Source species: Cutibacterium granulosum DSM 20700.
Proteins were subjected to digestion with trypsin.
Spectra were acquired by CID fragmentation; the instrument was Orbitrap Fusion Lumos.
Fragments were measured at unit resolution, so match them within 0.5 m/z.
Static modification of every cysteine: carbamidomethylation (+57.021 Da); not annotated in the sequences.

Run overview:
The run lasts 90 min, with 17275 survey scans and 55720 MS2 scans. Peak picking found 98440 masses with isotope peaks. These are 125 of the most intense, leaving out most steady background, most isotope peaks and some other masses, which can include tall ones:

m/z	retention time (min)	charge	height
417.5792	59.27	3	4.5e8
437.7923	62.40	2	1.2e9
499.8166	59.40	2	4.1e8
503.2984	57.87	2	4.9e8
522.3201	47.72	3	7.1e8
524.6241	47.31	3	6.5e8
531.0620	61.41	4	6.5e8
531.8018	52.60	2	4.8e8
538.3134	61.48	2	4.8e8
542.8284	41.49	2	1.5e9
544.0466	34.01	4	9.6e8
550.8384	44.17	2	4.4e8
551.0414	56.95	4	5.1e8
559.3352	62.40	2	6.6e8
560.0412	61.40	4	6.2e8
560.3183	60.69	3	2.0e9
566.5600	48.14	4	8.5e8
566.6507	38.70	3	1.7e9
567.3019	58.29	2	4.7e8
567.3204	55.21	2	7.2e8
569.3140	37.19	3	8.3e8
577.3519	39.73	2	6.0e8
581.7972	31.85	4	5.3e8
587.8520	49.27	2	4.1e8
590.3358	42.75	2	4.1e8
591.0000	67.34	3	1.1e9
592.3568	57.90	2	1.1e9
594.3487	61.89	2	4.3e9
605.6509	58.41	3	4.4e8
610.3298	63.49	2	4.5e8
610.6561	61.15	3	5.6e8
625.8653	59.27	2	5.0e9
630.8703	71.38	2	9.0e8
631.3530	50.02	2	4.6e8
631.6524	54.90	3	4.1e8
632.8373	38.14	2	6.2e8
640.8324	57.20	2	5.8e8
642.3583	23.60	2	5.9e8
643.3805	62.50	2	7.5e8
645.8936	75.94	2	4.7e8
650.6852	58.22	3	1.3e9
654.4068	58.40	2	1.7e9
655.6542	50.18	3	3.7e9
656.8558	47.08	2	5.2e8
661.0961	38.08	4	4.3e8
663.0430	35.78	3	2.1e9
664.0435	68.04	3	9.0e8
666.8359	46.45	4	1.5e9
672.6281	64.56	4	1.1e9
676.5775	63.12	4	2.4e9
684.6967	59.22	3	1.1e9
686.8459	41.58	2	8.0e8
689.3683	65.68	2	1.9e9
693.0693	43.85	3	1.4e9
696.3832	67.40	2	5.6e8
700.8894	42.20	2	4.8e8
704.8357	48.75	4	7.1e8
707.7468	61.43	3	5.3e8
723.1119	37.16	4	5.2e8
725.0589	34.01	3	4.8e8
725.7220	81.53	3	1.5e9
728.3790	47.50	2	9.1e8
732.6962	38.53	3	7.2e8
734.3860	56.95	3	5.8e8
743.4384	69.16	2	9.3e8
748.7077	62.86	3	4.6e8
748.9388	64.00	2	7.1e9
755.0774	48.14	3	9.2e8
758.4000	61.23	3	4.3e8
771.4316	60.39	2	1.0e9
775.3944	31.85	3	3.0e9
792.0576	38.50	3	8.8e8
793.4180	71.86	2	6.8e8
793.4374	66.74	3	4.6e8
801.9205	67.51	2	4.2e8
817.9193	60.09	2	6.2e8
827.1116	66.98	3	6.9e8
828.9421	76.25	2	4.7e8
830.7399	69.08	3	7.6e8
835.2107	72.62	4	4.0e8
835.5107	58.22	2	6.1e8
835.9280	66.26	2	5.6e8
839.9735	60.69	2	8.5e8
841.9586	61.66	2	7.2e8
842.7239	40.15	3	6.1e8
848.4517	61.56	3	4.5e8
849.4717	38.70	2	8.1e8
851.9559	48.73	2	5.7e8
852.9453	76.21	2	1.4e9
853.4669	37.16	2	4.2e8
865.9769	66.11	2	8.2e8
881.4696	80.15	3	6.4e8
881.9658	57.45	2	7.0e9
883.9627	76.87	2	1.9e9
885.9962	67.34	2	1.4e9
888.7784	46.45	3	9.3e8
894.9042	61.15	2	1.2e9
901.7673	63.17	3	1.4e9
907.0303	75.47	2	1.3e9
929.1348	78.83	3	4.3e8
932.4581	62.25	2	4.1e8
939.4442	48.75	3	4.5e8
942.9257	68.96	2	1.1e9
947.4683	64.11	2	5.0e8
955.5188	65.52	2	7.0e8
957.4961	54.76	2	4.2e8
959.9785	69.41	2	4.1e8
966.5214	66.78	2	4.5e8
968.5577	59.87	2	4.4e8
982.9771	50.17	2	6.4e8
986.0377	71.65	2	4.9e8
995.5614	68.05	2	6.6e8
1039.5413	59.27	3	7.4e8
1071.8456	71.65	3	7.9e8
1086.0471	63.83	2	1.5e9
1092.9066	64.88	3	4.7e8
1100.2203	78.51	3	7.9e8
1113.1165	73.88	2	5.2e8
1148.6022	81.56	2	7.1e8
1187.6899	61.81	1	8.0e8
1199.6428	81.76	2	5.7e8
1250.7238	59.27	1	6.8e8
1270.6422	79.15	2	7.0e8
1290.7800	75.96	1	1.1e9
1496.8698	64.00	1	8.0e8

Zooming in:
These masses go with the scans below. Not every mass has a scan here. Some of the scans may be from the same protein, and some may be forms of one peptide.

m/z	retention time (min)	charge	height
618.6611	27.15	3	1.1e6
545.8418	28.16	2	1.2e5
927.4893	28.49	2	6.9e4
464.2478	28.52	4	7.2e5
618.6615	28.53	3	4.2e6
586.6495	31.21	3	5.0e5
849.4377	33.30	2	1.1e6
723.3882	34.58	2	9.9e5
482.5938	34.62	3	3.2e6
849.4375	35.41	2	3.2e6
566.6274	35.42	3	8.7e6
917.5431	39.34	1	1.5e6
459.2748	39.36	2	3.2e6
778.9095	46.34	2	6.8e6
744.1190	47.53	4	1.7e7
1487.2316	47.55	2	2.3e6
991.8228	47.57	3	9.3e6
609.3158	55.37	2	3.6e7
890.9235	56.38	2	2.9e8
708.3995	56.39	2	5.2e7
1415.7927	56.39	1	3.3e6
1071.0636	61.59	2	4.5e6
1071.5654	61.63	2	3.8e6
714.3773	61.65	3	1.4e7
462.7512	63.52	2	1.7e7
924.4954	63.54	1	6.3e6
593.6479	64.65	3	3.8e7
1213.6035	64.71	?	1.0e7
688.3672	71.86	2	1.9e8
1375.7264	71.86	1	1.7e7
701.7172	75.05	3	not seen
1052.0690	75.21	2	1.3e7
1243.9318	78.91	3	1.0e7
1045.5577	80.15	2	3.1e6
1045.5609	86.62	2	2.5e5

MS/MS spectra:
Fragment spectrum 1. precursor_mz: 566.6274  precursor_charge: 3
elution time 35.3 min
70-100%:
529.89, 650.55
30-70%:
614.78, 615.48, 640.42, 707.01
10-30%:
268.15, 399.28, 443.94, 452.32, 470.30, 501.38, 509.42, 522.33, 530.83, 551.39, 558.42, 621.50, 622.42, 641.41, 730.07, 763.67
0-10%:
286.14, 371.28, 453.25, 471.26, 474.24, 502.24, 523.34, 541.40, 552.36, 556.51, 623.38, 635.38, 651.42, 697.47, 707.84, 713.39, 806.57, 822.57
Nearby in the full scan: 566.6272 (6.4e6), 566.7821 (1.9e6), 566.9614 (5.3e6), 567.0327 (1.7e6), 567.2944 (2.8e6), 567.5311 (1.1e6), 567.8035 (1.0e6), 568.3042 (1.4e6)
Assignments: [(635.38, "y6"), (443.94, "y9²⁺"), (501.38, "y10²⁺"), (529.89, "y11²⁺"), (614.78, "y13²⁺"), (650.55, "y14²⁺"), (707.01, "y15²⁺"), (763.67, "y16²⁺"), (509.42, "y16³⁺"), (286.14, "b3"), (399.28, "b4"), (470.30, "b5"), (640.42, "b7"), (697.47, "b8"), (268.15, "b3-H2O"), (452.32, "b5-H2O"), (551.39, "b6-H2O"), (622.42, "b7-H2O"), (541.40, "a6"), (453.25, "b5-H2O M+1"), (471.26, "b5 M+1"), (552.36, "b6-H2O M+1"), (623.38, "b7-H2O M+1"), (641.41, "b7 M+1")]
Potential peptides:
#1 ATILAVAGN(deam)GGHGCASIK: 0.85
Source protein: GTPase Obg (obgE, U1GG56)

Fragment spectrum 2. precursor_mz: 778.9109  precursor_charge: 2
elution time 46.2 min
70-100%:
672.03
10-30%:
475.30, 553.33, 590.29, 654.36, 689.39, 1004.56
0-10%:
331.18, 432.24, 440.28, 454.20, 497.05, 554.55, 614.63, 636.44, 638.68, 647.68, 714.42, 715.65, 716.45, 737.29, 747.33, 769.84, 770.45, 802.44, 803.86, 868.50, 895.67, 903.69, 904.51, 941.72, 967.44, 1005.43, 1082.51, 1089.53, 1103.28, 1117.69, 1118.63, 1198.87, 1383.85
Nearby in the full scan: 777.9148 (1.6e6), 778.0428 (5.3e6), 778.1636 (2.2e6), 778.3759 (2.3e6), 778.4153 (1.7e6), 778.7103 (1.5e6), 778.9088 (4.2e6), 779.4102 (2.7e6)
Assignments: [(475.30, "y3"), (590.29, "y4"), (689.39, "y5"), (802.44, "y6"), (1004.56, "y8"), (1117.69, "y9"), (672.03, "y11²⁺"), (440.28, "b4"), (553.33, "b5"), (654.36, "b6"), (868.50, "b8"), (967.44, "b9"), (1082.51, "b10"), (636.44, "b6-H2O"), (737.29, "b7-H2O"), (769.84, "parent-H2O²⁺"), (1005.43, "y8 M+1")]
Potential peptides:
#1 VDPQLTTLVDYHR: 0.99
Source protein: GTPase Obg (obgE, U1GG56)

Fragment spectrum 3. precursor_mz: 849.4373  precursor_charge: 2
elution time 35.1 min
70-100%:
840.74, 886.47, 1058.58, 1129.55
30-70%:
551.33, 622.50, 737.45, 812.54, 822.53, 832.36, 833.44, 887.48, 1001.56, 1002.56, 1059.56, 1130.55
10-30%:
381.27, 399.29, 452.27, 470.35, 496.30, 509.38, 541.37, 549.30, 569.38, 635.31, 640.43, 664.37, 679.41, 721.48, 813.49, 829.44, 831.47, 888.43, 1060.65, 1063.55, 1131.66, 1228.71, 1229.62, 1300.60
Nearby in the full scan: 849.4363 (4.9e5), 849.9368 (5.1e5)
Same neutral mass as scan 1, in a different charge state and at about the same time. Recurring here: that scan's b4, b5, b7 and y6.
Assignments: [(635.31, "y6"), (829.44, "y8"), (886.47, "y9"), (1001.56, "y10"), (1058.58, "y11"), (1129.55, "y12"), (1228.71, "y13"), (399.29, "b4"), (470.35, "b5"), (569.38, "b6"), (640.43, "b7"), (812.54, "b9"), (1063.55, "b12"), (381.27, "b4-H2O"), (452.27, "b5-H2O"), (551.33, "b6-H2O"), (622.50, "b7-H2O"), (679.41, "b8-H2O"), (541.37, "a6"), (840.74, "parent-H2O²⁺"), (813.49, "b9 M+1"), (887.48, "y9 M+1"), (1002.56, "y10 M+1"), (1059.56, "y11 M+1"), (1130.55, "y12 M+1"), (1229.62, "y13 M+1")]
Potential peptides:
#1 ATILAVAGN(deam)GGHGCASIK: 0.98
Source protein: GTPase Obg (obgE, U1GG56)

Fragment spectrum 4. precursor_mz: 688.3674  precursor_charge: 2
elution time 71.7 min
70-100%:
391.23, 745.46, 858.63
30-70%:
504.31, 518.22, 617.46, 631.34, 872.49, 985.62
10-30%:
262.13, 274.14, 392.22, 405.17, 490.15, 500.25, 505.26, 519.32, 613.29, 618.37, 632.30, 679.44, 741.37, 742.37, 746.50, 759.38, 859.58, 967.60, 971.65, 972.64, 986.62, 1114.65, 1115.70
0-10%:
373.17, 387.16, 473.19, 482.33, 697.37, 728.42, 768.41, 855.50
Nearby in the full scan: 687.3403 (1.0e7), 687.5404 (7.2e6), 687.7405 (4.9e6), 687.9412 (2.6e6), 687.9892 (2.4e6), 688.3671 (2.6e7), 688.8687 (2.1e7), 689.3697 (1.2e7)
Assignments: [(262.13, "y2"), (391.23, "y3"), (504.31, "y4"), (617.46, "y5"), (745.46, "y6"), (858.63, "y7"), (971.65, "y8"), (274.14, "b3"), (405.17, "b4"), (518.22, "b5"), (631.34, "b6"), (759.38, "b7"), (872.49, "b8"), (985.62, "b9"), (1114.65, "b10"), (728.42, "y6-NH3"), (387.16, "b4-H2O"), (500.25, "b5-H2O"), (613.29, "b6-H2O"), (741.37, "b7-H2O"), (855.50, "b8-NH3"), (967.60, "b9-H2O"), (679.44, "parent-H2O²⁺"), (392.22, "y3 M+1"), (505.26, "y4 M+1"), (519.32, "b5 M+1"), (618.37, "y5 M+1"), (632.30, "b6 M+1"), (746.50, "y6 M+1"), (859.58, "y7 M+1"), (972.64, "y8 M+1"), (986.62, "b9 M+1"), (1115.70, "b10 M+1")]
Potential peptides:
#1 TGDMLLQILESR: 0.99
Source protein: Small ribosomal subunit protein uS4 (rpsD, U1F7U0)

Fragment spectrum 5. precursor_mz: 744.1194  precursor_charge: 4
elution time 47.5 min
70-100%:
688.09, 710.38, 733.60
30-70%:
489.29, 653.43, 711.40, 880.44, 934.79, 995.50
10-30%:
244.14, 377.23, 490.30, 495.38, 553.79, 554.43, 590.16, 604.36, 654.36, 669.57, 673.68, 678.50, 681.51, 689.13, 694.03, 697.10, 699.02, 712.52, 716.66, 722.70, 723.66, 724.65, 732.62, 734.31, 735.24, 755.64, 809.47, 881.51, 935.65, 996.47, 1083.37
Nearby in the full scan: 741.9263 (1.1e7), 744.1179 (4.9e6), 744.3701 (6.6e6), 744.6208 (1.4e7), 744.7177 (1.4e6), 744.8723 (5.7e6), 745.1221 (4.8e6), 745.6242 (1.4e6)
Assignments: [(377.23, "y3"), (490.30, "y4"), (653.43, "y5"), (710.38, "y6"), (809.47, "y7"), (880.44, "y8"), (553.79, "y10²⁺"), (554.43, "b6"), (934.79, "b17²⁺"), (699.02, "b19³⁺"), (722.70, "b20³⁺"), (755.64, "b21³⁺"), (732.62, "y13-H2O²⁺"), (654.36, "y5 M+1"), (711.40, "y6 M+1"), (881.51, "y8 M+1")]
Potential peptides:
#1 VTGAKPTHWVAQTDFNNPEAVGYLSDR: 0.90
Source protein: GTPase Obg (obgE, U1GG56)

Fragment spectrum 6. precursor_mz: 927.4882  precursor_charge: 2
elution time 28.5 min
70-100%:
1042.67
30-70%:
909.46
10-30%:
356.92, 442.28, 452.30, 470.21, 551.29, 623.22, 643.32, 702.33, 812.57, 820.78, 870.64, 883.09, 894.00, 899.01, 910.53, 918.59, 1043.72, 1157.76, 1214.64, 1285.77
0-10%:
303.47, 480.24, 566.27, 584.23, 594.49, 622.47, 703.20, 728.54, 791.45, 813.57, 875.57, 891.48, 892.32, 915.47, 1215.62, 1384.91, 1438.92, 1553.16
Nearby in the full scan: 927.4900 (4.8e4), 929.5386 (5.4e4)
Compared with scan 3, this peptide measures about 156.10 Da heavier. The peaks in common include that scan's b9. Moved by the same mass: scan 3's y6 to 791.45 (y7 here), y9 to 1042.67 (y10 here), y10 to 1157.76 (y11 here), y11 to 1214.64 (y12 here), y12 to 1285.77 (y13 here).
Assignments: [(303.47, "y2"), (791.45, "y7"), (1042.67, "y10"), (1157.76, "y11"), (1214.64, "y12"), (1285.77, "y13"), (643.32, "y13²⁺"), (1384.91, "y14"), (728.54, "y15²⁺"), (892.32, "y18²⁺"), (812.57, "b9"), (883.09, "y18-H2O²⁺"), (452.30, "b5-H2O"), (622.47, "b7-H2O"), (909.46, "b11-NH3"), (918.59, "parent-H2O²⁺"), (813.57, "b9 M+1"), (910.53, "b11-NH3 M+1"), (1043.72, "y10 M+1"), (1215.62, "y12 M+1")]
Potential peptides:
#1 ATILAVAGN(deam)GGHGCASIKR: 0.98
Source protein: GTPase Obg (obgE, U1GG56)

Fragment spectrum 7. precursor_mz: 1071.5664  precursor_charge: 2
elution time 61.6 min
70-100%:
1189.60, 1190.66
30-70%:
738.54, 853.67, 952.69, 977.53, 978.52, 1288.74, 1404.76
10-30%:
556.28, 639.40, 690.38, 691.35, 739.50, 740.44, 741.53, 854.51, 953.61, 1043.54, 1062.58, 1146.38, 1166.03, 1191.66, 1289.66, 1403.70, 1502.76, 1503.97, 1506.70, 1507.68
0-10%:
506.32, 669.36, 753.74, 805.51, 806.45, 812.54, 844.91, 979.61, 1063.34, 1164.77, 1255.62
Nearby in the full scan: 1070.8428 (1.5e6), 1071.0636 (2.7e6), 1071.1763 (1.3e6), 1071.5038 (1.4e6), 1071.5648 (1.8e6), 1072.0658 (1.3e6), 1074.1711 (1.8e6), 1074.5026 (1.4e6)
Assignments: [(506.32, "y4"), (690.38, "y6"), (805.51, "y7"), (977.53, "y9"), (1189.60, "y11"), (1288.74, "y12"), (1403.70, "y13"), (1502.76, "y14"), (639.40, "b6"), (738.54, "b7"), (853.67, "b8"), (952.69, "b9"), (1164.77, "b11"), (739.50, "b7 M+1"), (854.51, "b8 M+1"), (953.61, "b9 M+1"), (1190.66, "y11 M+1"), (1289.66, "y12 M+1")]
Potential peptides:
#1 LVALNKVDVPDGDDLAEMVK as its M+1 isotope: 0.90
Source protein: GTPase Obg (obgE, U1GG56)

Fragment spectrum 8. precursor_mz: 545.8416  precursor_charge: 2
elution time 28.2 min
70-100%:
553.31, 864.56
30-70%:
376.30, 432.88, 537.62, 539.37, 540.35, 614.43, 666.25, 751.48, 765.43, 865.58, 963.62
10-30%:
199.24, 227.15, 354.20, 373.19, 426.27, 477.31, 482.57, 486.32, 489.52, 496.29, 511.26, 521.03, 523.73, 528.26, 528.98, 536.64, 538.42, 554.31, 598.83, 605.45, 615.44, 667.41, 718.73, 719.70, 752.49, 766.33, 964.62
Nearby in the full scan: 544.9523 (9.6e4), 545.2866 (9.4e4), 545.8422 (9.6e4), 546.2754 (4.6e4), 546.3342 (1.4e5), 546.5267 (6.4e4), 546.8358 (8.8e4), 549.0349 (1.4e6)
Assignments: [(373.19, "y3"), (486.32, "y4"), (614.43, "y5"), (751.48, "y6"), (376.30, "y6²⁺"), (864.56, "y7"), (432.88, "y7²⁺"), (489.52, "y8²⁺"), (227.15, "b2"), (477.31, "b4"), (605.45, "b5"), (199.24, "a2"), (615.44, "y5 M+1"), (752.49, "y6 M+1"), (865.58, "y7 M+1")]
Potential peptides:
#1 ILIHQLPTR: 0.99
Source protein: Small ribosomal subunit protein uS4 (rpsD, U1F7U0)

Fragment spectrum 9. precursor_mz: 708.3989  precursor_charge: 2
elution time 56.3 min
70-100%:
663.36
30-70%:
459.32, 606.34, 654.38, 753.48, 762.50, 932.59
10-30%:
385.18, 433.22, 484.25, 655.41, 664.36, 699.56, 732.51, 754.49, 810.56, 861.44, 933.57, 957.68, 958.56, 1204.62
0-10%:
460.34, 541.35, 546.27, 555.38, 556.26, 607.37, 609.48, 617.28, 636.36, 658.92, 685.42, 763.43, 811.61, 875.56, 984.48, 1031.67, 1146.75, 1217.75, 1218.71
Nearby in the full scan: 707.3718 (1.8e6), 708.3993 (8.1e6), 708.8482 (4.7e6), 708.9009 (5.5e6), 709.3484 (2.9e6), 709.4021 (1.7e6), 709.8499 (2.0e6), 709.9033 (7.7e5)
Assignments: [(459.32, "y5"), (606.34, "y6"), (663.36, "y7"), (762.50, "y8"), (875.56, "y9"), (932.59, "y10"), (1031.67, "y11"), (1146.75, "y12"), (1217.75, "y13"), (609.48, "y13²⁺"), (658.92, "y14²⁺"), (385.18, "b4"), (484.25, "b5"), (541.35, "b6"), (654.38, "b7"), (753.48, "b8"), (810.56, "b9"), (957.68, "b10"), (636.36, "b7-H2O"), (699.56, "parent-H2O²⁺"), (460.34, "y5 M+1"), (607.37, "y6 M+1"), (655.41, "b7 M+1"), (664.36, "y7 M+1"), (754.49, "b8 M+1"), (763.43, "y8 M+1"), (811.61, "b9 M+1"), (933.57, "y10 M+1"), (958.56, "b10 M+1"), (1218.71, "y13 M+1")]
Potential peptides:
#1 VVADVGLVGFPSAGK: 0.99
Source protein: GTPase Obg (obgE, U1GG56)

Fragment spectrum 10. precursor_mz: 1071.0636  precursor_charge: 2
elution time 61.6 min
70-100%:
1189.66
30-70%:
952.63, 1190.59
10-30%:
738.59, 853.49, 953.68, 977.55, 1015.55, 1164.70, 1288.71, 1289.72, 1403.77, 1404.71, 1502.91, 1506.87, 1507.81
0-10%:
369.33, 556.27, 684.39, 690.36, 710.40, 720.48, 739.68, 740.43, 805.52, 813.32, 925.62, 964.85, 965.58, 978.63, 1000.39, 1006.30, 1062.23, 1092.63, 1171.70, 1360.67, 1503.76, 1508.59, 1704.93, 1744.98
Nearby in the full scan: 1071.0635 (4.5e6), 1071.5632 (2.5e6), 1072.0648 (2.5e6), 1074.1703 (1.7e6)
Assignments: [(690.36, "y6"), (805.52, "y7"), (977.55, "y9"), (1092.63, "y10"), (1189.66, "y11"), (1288.71, "y12"), (1403.77, "y13"), (1502.91, "y14"), (1744.98, "y16"), (738.59, "b7"), (853.49, "b8"), (952.63, "b9"), (1164.70, "b11"), (1171.70, "y11-H2O"), (720.48, "b7-H2O"), (369.33, "a4"), (1062.23, "parent-H2O²⁺"), (739.68, "b7 M+1"), (953.68, "b9 M+1"), (978.63, "y9 M+1"), (1190.59, "y11 M+1"), (1289.72, "y12 M+1"), (1404.71, "y13 M+1"), (1503.76, "y14 M+1")]
Potential peptides:
#1 LVALNKVDVPDGDDLAEMVK: 0.99
Source protein: GTPase Obg (obgE, U1GG56)

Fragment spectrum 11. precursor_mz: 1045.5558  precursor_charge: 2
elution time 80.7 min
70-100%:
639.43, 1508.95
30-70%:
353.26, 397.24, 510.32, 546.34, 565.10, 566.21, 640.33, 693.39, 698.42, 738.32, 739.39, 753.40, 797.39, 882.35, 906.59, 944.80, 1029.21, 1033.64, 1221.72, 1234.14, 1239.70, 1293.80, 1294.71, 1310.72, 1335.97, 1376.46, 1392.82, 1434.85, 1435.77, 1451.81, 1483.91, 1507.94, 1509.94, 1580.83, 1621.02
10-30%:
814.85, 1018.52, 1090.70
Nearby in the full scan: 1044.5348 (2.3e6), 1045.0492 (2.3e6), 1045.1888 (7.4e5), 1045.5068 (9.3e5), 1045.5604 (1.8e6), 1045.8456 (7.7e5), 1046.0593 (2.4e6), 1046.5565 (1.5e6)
Assignments: [(397.24, "y3"), (510.32, "y4"), (639.43, "y5"), (738.32, "y6"), (1293.80, "y11"), (1392.82, "y12"), (1507.94, "y13"), (1621.02, "y14"), (698.42, "b6"), (797.39, "b7"), (1239.70, "b11"), (1451.81, "b13"), (1580.83, "b14"), (353.26, "b3-H2O"), (1221.72, "b11-H2O"), (640.33, "y5 M+1"), (739.39, "y6 M+1"), (1294.71, "y11 M+1")]
Potential peptides:
#1 EQIVIDVNEQAIVELYSK: 0.99
Source protein: Small ribosomal subunit protein uS4 (rpsD, U1F7U0)

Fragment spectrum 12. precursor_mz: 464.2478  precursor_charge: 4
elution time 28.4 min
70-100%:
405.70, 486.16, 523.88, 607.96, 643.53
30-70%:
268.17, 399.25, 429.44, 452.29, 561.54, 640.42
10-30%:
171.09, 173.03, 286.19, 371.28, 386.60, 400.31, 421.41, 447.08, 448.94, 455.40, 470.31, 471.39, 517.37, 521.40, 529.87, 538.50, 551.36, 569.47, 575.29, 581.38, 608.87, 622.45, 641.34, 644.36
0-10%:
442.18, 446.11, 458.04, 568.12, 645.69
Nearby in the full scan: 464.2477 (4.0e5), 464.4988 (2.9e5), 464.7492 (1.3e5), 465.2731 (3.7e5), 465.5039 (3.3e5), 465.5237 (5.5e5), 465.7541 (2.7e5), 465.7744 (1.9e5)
Relative to scan 1, the neutral mass is about 156.10 Da heavier. The peaks in common include scan 1's b3, b4, b5 and b7. Moved by the same mass, divided by the ion's charge: scan 1's y11²⁺ to 607.96 (y12²⁺ here).
Assignments: [(607.96, "y12²⁺"), (405.70, "y12³⁺"), (643.53, "y13²⁺"), (429.44, "y13³⁺"), (486.16, "y15³⁺"), (173.03, "b2"), (286.19, "b3"), (399.25, "b4"), (470.31, "b5"), (569.47, "b6"), (640.42, "b7"), (268.17, "b3-H2O"), (452.29, "b5-H2O"), (551.36, "b6-H2O"), (622.45, "b7-H2O"), (371.28, "a4"), (400.31, "b4 M+1"), (641.34, "b7 M+1")]
Potential peptides:
#1 ATILAVAGN(deam)GGHGCASIKR: 0.65
Source protein: GTPase Obg (obgE, U1GG56), if the peptide is right

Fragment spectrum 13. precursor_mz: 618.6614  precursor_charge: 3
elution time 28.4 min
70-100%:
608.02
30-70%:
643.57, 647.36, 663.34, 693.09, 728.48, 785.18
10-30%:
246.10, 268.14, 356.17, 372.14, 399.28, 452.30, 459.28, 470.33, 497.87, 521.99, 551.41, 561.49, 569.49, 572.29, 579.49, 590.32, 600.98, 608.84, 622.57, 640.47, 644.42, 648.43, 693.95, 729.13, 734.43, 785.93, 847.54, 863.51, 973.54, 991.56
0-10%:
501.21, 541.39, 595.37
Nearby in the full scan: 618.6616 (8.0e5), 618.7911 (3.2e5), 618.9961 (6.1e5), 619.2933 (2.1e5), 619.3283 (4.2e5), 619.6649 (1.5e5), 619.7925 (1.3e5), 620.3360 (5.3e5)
Compared with scan 1, the neutral mass is about 156.10 Da heavier. Recurring here: scan 1's b4, b5 and b7. Moved by the same mass, divided by the ion's charge: that scan's y9²⁺ to 521.99 (y10²⁺ here), y10²⁺ to 579.49 (y11²⁺ here), y11²⁺ to 608.02 (y12²⁺ here), y13²⁺ to 693.09 (y14²⁺ here), y14²⁺ to 728.48 (y15²⁺ here).
Assignments: [(734.43, "y6"), (521.99, "y10²⁺"), (579.49, "y11²⁺"), (608.02, "y12²⁺"), (643.57, "y13²⁺"), (693.09, "y14²⁺"), (728.48, "y15²⁺"), (785.18, "y16²⁺"), (399.28, "b4"), (470.33, "b5"), (569.49, "b6"), (640.47, "b7"), (268.14, "b3-H2O"), (452.30, "b5-H2O"), (551.41, "b6-H2O"), (541.39, "a6")]
Potential peptides:
#1 ATILAVAGN(deam)GGHGCASIKR: 0.80
Source protein: GTPase Obg (obgE, U1GG56), if the peptide is right

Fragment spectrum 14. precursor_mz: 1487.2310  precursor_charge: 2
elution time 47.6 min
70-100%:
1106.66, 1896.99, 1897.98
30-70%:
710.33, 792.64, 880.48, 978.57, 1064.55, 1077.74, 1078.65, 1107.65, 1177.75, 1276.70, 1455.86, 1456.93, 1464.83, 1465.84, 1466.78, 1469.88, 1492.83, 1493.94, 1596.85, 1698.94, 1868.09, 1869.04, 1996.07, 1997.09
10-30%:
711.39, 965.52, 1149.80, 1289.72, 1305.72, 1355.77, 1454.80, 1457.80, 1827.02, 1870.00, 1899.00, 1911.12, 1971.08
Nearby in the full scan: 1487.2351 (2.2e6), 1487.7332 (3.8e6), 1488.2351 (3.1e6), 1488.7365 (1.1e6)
Assignments: [(710.33, "y6"), (880.48, "y8"), (1106.66, "y10"), (1596.85, "y14"), (1896.99, "y17"), (1996.07, "y18"), (792.64, "b8"), (978.57, "b9"), (1077.74, "b10"), (1276.70, "b12"), (1492.83, "b14"), (1868.09, "b17"), (711.39, "y6 M+1"), (1078.65, "b10 M+1"), (1107.65, "y10 M+1"), (1493.94, "b14 M+1"), (1869.04, "b17 M+1"), (1897.98, "y17 M+1"), (1997.09, "y18 M+1")]
Potential peptides:
#1 VTGAKPTHWVAQTDFNNPEAVGYLSDR: 0.90
Source protein: GTPase Obg (obgE, U1GG56)

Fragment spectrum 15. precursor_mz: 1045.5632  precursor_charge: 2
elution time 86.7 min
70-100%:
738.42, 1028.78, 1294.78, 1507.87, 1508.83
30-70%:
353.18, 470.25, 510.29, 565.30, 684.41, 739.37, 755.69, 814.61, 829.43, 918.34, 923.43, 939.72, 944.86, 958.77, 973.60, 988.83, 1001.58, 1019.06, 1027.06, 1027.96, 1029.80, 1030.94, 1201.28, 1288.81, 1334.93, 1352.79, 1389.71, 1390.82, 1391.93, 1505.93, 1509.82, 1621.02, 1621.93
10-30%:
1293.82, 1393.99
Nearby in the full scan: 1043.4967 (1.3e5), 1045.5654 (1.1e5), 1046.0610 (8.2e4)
Same precursor as scan 11, but 6 min later. The peaks in common include scan 11's y4, y6, y11, y13 and y14.
Assignments: [(510.29, "y4"), (738.42, "y6"), (1293.82, "y11"), (1507.87, "y13"), (1621.02, "y14"), (470.25, "b4"), (1352.79, "b12"), (353.18, "b3-H2O"), (739.37, "y6 M+1"), (1508.83, "y13 M+1"), (1621.93, "y14 M+1")]
Potential peptides:
#1 EQIVIDVNEQAIVELYSK: 0.90
Source protein: Small ribosomal subunit protein uS4 (rpsD, U1F7U0)

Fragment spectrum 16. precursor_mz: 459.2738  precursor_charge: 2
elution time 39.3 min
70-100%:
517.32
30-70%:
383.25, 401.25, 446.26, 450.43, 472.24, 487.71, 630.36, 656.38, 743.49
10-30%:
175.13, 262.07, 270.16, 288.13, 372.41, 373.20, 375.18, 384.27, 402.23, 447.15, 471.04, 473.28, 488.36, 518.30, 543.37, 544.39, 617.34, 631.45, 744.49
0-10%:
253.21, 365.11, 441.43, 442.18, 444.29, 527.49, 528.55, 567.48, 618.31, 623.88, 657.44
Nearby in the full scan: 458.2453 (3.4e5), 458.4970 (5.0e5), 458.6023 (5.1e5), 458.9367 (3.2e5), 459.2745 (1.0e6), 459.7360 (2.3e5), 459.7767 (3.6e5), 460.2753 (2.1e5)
Assignments: [(262.07, "y2"), (375.18, "y3"), (446.26, "y4"), (517.32, "y5"), (630.36, "y6"), (743.49, "y7"), (372.41, "y7²⁺"), (288.13, "b3"), (401.25, "b4"), (472.24, "b5"), (543.37, "b6"), (656.38, "b7"), (270.16, "b3-H2O"), (383.25, "b4-H2O"), (373.20, "a4"), (444.29, "a5"), (175.13, "y1 or b2"), (450.43, "parent-H2O²⁺"), (384.27, "b4-H2O M+1"), (402.23, "b4 M+1"), (447.15, "y4 M+1"), (473.28, "b5 M+1"), (518.30, "y5 M+1"), (631.45, "y6 M+1"), (657.44, "b7 M+1"), (744.49, "y7 M+1")]
Potential peptides:
#1 SSLIAAISR: 0.99
Source protein: GTPase Obg (obgE, U1GG56)

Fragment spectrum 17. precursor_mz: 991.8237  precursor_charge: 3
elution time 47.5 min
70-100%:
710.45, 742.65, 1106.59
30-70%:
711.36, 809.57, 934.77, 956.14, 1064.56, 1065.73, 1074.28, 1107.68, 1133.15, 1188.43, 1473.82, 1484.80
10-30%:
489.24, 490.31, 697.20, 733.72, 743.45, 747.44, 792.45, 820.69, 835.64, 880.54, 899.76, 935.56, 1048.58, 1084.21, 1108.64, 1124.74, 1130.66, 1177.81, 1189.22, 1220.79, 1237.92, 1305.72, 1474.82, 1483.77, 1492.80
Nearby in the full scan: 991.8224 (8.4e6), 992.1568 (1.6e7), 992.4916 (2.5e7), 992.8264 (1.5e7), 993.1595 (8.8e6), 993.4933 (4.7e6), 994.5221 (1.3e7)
Same neutral mass as scan 5, in a different charge state and at about the same time. The peaks in common include that scan's b17²⁺, y4, y6, y7 and y8.
Assignments: [(490.31, "y4"), (710.45, "y6"), (809.57, "y7"), (880.54, "y8"), (1106.59, "y10"), (1220.79, "y11"), (1492.80, "b14"), (820.69, "b15²⁺"), (934.77, "b17²⁺"), (1130.66, "b11-H2O"), (1074.28, "b20-H2O²⁺"), (792.45, "b8 or y7-NH3"), (711.36, "y6 M+1"), (1107.68, "y10 M+1")]
Potential peptides:
#1 VTGAKPTHWVAQTDFNNPEAVGYLSDR: 0.90
Source protein: GTPase Obg (obgE, U1GG56)

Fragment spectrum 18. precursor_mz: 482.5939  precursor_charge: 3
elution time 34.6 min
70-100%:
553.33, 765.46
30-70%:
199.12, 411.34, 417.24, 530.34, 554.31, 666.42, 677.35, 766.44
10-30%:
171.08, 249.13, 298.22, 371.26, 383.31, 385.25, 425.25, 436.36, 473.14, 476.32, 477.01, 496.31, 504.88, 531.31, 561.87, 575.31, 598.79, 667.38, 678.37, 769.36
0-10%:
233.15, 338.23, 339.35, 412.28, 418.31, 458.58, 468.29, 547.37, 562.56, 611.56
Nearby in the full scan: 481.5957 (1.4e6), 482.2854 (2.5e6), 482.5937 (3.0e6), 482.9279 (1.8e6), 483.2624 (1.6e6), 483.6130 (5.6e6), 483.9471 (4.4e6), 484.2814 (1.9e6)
Assignments: [(417.24, "y4"), (530.34, "y5"), (677.35, "y6"), (339.35, "y6²⁺"), (436.36, "y8²⁺"), (504.88, "y9²⁺"), (561.87, "y10²⁺"), (611.56, "y11²⁺"), (575.31, "b5"), (769.36, "b7"), (385.25, "b7²⁺"), (458.58, "b8²⁺"), (418.31, "y4 M+1"), (531.31, "y5 M+1"), (678.37, "y6 M+1")]
Potential peptides:
#1 (pyro)-QLVNHGHFLVNGK: 0.99
Source protein: Small ribosomal subunit protein uS4 (rpsD, U1F7U0)

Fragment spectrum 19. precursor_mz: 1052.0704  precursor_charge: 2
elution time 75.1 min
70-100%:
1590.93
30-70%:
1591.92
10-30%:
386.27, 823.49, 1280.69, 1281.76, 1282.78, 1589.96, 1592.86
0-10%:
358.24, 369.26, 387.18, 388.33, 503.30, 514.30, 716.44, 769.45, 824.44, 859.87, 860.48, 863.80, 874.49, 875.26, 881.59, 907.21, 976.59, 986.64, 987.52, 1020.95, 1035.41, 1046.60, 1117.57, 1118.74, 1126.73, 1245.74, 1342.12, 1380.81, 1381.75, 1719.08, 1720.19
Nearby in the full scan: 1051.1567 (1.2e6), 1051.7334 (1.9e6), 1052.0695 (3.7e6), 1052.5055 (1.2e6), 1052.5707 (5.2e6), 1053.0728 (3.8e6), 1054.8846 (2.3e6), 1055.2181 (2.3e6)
Assignments: [(503.30, "y4"), (1046.60, "y9"), (1117.57, "y10"), (1280.69, "y11"), (1589.96, "y14"), (386.27, "b5"), (514.30, "b6"), (823.49, "b9"), (986.64, "b10"), (907.21, "y16-H2O²⁺"), (369.26, "b5-NH3"), (358.24, "a5"), (387.18, "b5 M+1"), (824.44, "b9 M+1")]
Potential peptides:
#1 SGAGLKPLVYAMAELVEQAR: 0.90
Source protein: GTPase Obg (obgE, U1GG56)

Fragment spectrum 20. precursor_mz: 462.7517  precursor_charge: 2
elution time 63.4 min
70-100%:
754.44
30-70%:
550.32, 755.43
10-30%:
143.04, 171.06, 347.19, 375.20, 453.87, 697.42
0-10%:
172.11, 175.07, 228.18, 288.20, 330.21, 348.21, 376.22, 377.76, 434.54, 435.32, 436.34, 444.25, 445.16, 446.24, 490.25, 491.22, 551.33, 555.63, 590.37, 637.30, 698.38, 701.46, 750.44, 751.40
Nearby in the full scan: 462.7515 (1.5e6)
Assignments: [(175.07, "y1"), (288.20, "y2"), (435.32, "y3"), (550.32, "y4"), (697.42, "y5"), (754.44, "y6"), (377.76, "y6²⁺"), (171.06, "b2"), (228.18, "b3"), (375.20, "b4"), (490.25, "b5"), (637.30, "b6"), (750.44, "b7"), (143.04, "a2"), (347.19, "a4"), (453.87, "parent-H2O²⁺"), (376.22, "b4 M+1"), (436.34, "y3 M+1"), (491.22, "b5 M+1"), (551.33, "y4 M+1"), (698.38, "y5 M+1"), (751.40, "b7 M+1"), (755.43, "y6 M+1")]
Potential peptides:
#1 GLGFDFLR: 0.99
Source protein: GTPase Obg (obgE, U1GG56)

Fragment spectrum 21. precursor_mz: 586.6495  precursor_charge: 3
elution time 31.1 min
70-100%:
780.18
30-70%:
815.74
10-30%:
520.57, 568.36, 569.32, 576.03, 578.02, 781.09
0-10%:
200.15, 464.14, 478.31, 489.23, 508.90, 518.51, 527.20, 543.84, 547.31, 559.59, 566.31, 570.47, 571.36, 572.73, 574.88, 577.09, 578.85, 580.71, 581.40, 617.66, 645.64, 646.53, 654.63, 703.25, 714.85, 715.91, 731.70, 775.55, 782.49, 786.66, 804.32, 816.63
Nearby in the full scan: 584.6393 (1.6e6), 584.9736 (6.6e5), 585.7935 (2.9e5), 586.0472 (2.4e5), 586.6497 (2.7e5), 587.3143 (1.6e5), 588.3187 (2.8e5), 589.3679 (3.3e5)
Assignments: [(780.18, "y14²⁺"), (520.57, "y14³⁺"), (815.74, "y15²⁺"), (200.15, "b2")]
Potential peptides:
#1 KAPGFALLGEEGEQRR: 0.90
Source protein: GTPase Obg (obgE, U1GG56)

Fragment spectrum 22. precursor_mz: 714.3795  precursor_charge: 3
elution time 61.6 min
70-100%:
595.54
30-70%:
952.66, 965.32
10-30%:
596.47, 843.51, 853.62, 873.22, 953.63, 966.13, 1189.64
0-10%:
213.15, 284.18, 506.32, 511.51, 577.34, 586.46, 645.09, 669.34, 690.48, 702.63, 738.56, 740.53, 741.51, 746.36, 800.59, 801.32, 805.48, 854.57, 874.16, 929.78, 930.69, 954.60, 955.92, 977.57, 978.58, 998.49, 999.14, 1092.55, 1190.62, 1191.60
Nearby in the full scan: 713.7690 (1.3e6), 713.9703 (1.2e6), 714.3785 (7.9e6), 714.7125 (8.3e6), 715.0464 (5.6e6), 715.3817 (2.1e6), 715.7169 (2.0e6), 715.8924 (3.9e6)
Same neutral mass as scan 10, at another charge and at about the same time. Shared peaks include that scan's b7, b8, b9, y6, y7, y9, y10 and y11.
Assignments: [(506.32, "y4"), (577.34, "y5"), (690.48, "y6"), (805.48, "y7"), (977.57, "y9"), (1092.55, "y10"), (1189.64, "y11"), (595.54, "y11²⁺"), (645.09, "y12²⁺"), (702.63, "y13²⁺"), (873.22, "y16²⁺"), (929.78, "y17²⁺"), (965.32, "y18²⁺"), (213.15, "b2"), (284.18, "b3"), (511.51, "b5"), (738.56, "b7"), (853.62, "b8"), (952.66, "b9"), (586.46, "y11-H2O²⁺"), (854.57, "b8 M+1"), (953.63, "b9 M+1"), (978.58, "y9 M+1"), (1190.62, "y11 M+1")]
Potential peptides:
#1 LVALNKVDVPDGDDLAEMVK: 0.99
Source protein: GTPase Obg (obgE, U1GG56)

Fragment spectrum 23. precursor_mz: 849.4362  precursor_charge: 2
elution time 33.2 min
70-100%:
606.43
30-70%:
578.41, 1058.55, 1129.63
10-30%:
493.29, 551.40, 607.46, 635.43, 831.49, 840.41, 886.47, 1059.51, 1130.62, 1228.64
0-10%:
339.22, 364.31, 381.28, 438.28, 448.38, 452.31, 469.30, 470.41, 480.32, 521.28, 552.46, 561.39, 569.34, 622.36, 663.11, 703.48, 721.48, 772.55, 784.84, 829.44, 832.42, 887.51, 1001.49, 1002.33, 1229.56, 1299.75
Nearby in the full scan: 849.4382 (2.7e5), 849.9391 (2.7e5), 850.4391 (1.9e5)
Same precursor as scan 3, but 2 min earlier. The peaks in common include that scan's b6, y6, y8, y9, y10, y11, y12 and y13.
Assignments: [(578.41, "y5"), (635.43, "y6"), (772.55, "y7"), (829.44, "y8"), (886.47, "y9"), (1001.49, "y10"), (1058.55, "y11"), (1129.63, "y12"), (1228.64, "y13"), (1299.75, "y14"), (470.41, "b5"), (569.34, "b6"), (561.39, "y5-NH3"), (381.28, "b4-H2O"), (452.31, "b5-H2O"), (551.40, "b6-H2O"), (622.36, "b7-H2O"), (840.41, "parent-H2O²⁺"), (887.51, "y9 M+1"), (1002.33, "y10 M+1"), (1059.51, "y11 M+1"), (1130.62, "y12 M+1"), (1229.56, "y13 M+1")]
Potential peptides:
#1 ATILAVAGN(deam)GGHGCASIK: 0.98
Source protein: GTPase Obg (obgE, U1GG56)

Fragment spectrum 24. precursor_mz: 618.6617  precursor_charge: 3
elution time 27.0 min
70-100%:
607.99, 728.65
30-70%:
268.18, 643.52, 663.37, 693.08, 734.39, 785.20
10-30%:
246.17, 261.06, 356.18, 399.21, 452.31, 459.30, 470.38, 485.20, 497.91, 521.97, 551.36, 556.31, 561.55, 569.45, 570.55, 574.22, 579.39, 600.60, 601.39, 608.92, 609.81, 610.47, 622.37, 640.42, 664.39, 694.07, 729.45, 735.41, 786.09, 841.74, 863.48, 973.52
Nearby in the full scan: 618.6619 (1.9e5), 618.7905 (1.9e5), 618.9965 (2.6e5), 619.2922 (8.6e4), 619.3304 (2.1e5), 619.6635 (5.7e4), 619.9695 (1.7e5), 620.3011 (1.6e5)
Compared with scan 1, the neutral mass is about 156.10 Da heavier. Recurring here: that scan's b4, b5 and b7. Moved by the same mass, divided by the ion's charge: scan 1's y9²⁺ to 521.97 (y10²⁺ here), y10²⁺ to 579.39 (y11²⁺ here), y11²⁺ to 607.99 (y12²⁺ here), y13²⁺ to 693.08 (y14²⁺ here), y14²⁺ to 728.65 (y15²⁺ here).
Assignments: [(574.22, "y5"), (734.39, "y6"), (521.97, "y10²⁺"), (579.39, "y11²⁺"), (607.99, "y12²⁺"), (643.52, "y13²⁺"), (693.08, "y14²⁺"), (728.65, "y15²⁺"), (785.20, "y16²⁺"), (841.74, "y17²⁺"), (399.21, "b4"), (470.38, "b5"), (569.45, "b6"), (640.42, "b7"), (556.31, "y5-H2O"), (268.18, "b3-H2O"), (452.31, "b5-H2O"), (551.36, "b6-H2O"), (622.37, "b7-H2O"), (735.41, "y6 M+1")]
Potential peptides:
#1 ATILAVAGN(deam)GGHGCASIKR: 0.90
Source protein: GTPase Obg (obgE, U1GG56)

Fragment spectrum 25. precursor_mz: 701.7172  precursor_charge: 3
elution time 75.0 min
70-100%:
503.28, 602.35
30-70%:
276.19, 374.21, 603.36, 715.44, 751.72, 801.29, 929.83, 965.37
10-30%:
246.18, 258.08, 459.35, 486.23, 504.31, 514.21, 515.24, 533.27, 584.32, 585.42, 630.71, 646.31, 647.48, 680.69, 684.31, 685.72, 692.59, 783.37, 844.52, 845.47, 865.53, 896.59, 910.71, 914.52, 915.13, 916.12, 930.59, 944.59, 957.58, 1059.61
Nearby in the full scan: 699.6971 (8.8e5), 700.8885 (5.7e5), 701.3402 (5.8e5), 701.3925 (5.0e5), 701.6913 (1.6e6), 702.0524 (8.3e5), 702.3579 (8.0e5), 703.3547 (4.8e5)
Assignments: [(246.18, "y2"), (374.21, "y3"), (503.28, "y4"), (602.35, "y5"), (715.44, "y6"), (844.52, "y7"), (944.59, "y17²⁺"), (514.21, "b6"), (751.72, "b15²⁺"), (801.29, "b16²⁺"), (865.53, "b17²⁺"), (929.83, "b18²⁺"), (965.37, "b19²⁺"), (584.32, "y5-H2O"), (486.23, "y4-NH3 or a6"), (504.31, "y4 M+1"), (603.36, "y5 M+1")]
Potential peptides:
#1 SGAGLKPLVYAMAELVEQAR: 0.99
Source protein: GTPase Obg (obgE, U1GG56)

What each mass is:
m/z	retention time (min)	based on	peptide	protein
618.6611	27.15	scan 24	ATILAVAGN(deam)GGHGCASIKR	obgE
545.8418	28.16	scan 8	ILIHQLPTR	rpsD
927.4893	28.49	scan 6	ATILAVAGN(deam)GGHGCASIKR	obgE
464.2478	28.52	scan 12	ATILAVAGN(deam)GGHGCASIKR (uncertain)	obgE, if the peptide is right
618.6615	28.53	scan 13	ATILAVAGN(deam)GGHGCASIKR (uncertain)	obgE, if the peptide is right
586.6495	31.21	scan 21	KAPGFALLGEEGEQRR	obgE
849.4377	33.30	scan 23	ATILAVAGN(deam)GGHGCASIK	obgE
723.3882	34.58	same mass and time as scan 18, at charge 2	(pyro)-QLVNHGHFLVNGK	rpsD
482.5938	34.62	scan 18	(pyro)-QLVNHGHFLVNGK	rpsD
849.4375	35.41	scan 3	ATILAVAGN(deam)GGHGCASIK	obgE
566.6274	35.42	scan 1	ATILAVAGN(deam)GGHGCASIK	obgE
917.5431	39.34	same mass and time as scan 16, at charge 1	SSLIAAISR	obgE
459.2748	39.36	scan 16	SSLIAAISR	obgE
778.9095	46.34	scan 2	VDPQLTTLVDYHR	obgE
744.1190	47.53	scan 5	VTGAKPTHWVAQTDFNNPEAVGYLSDR	obgE
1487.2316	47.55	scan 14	VTGAKPTHWVAQTDFNNPEAVGYLSDR	obgE
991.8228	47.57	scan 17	VTGAKPTHWVAQTDFNNPEAVGYLSDR	obgE
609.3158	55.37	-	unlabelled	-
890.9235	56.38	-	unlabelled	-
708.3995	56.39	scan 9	VVADVGLVGFPSAGK	obgE
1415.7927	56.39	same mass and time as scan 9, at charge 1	VVADVGLVGFPSAGK	obgE
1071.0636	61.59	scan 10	LVALNKVDVPDGDDLAEMVK	obgE
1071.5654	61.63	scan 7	LVALNKVDVPDGDDLAEMVK as its M+1 isotope	obgE
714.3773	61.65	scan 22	LVALNKVDVPDGDDLAEMVK	obgE
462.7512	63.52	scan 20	GLGFDFLR	obgE
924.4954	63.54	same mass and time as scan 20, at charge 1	GLGFDFLR	obgE
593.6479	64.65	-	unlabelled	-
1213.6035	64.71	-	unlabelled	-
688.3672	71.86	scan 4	TGDMLLQILESR	rpsD
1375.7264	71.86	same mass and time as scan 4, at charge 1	TGDMLLQILESR	rpsD
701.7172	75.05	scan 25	SGAGLKPLVYAMAELVEQAR	obgE
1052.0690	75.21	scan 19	SGAGLKPLVYAMAELVEQAR	obgE
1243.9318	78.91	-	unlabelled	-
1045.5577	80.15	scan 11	EQIVIDVNEQAIVELYSK	rpsD
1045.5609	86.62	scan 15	EQIVIDVNEQAIVELYSK	rpsD

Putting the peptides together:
- Scans 1, 2, 3, 5, 6, 7, 9, 10, 14, 16, 17, 19, 20, 21, 22, 23, 24 and 25: 10 peptides of GTPase Obg (obgE, U1GG56). These scans cover residues 10-28, 52-64, 139-154, 161-184, 228-235, 281-300, 317-336 and 377-403 of its 506 residues. Scans 12 and 13 may belong here too.
- Scans 4, 8, 11, 15 and 18: 4 peptides of Small ribosomal subunit protein uS4 (rpsD, U1F7U0). These scans cover residues 81-92, 111-123 and 175-201 of its 201 residues.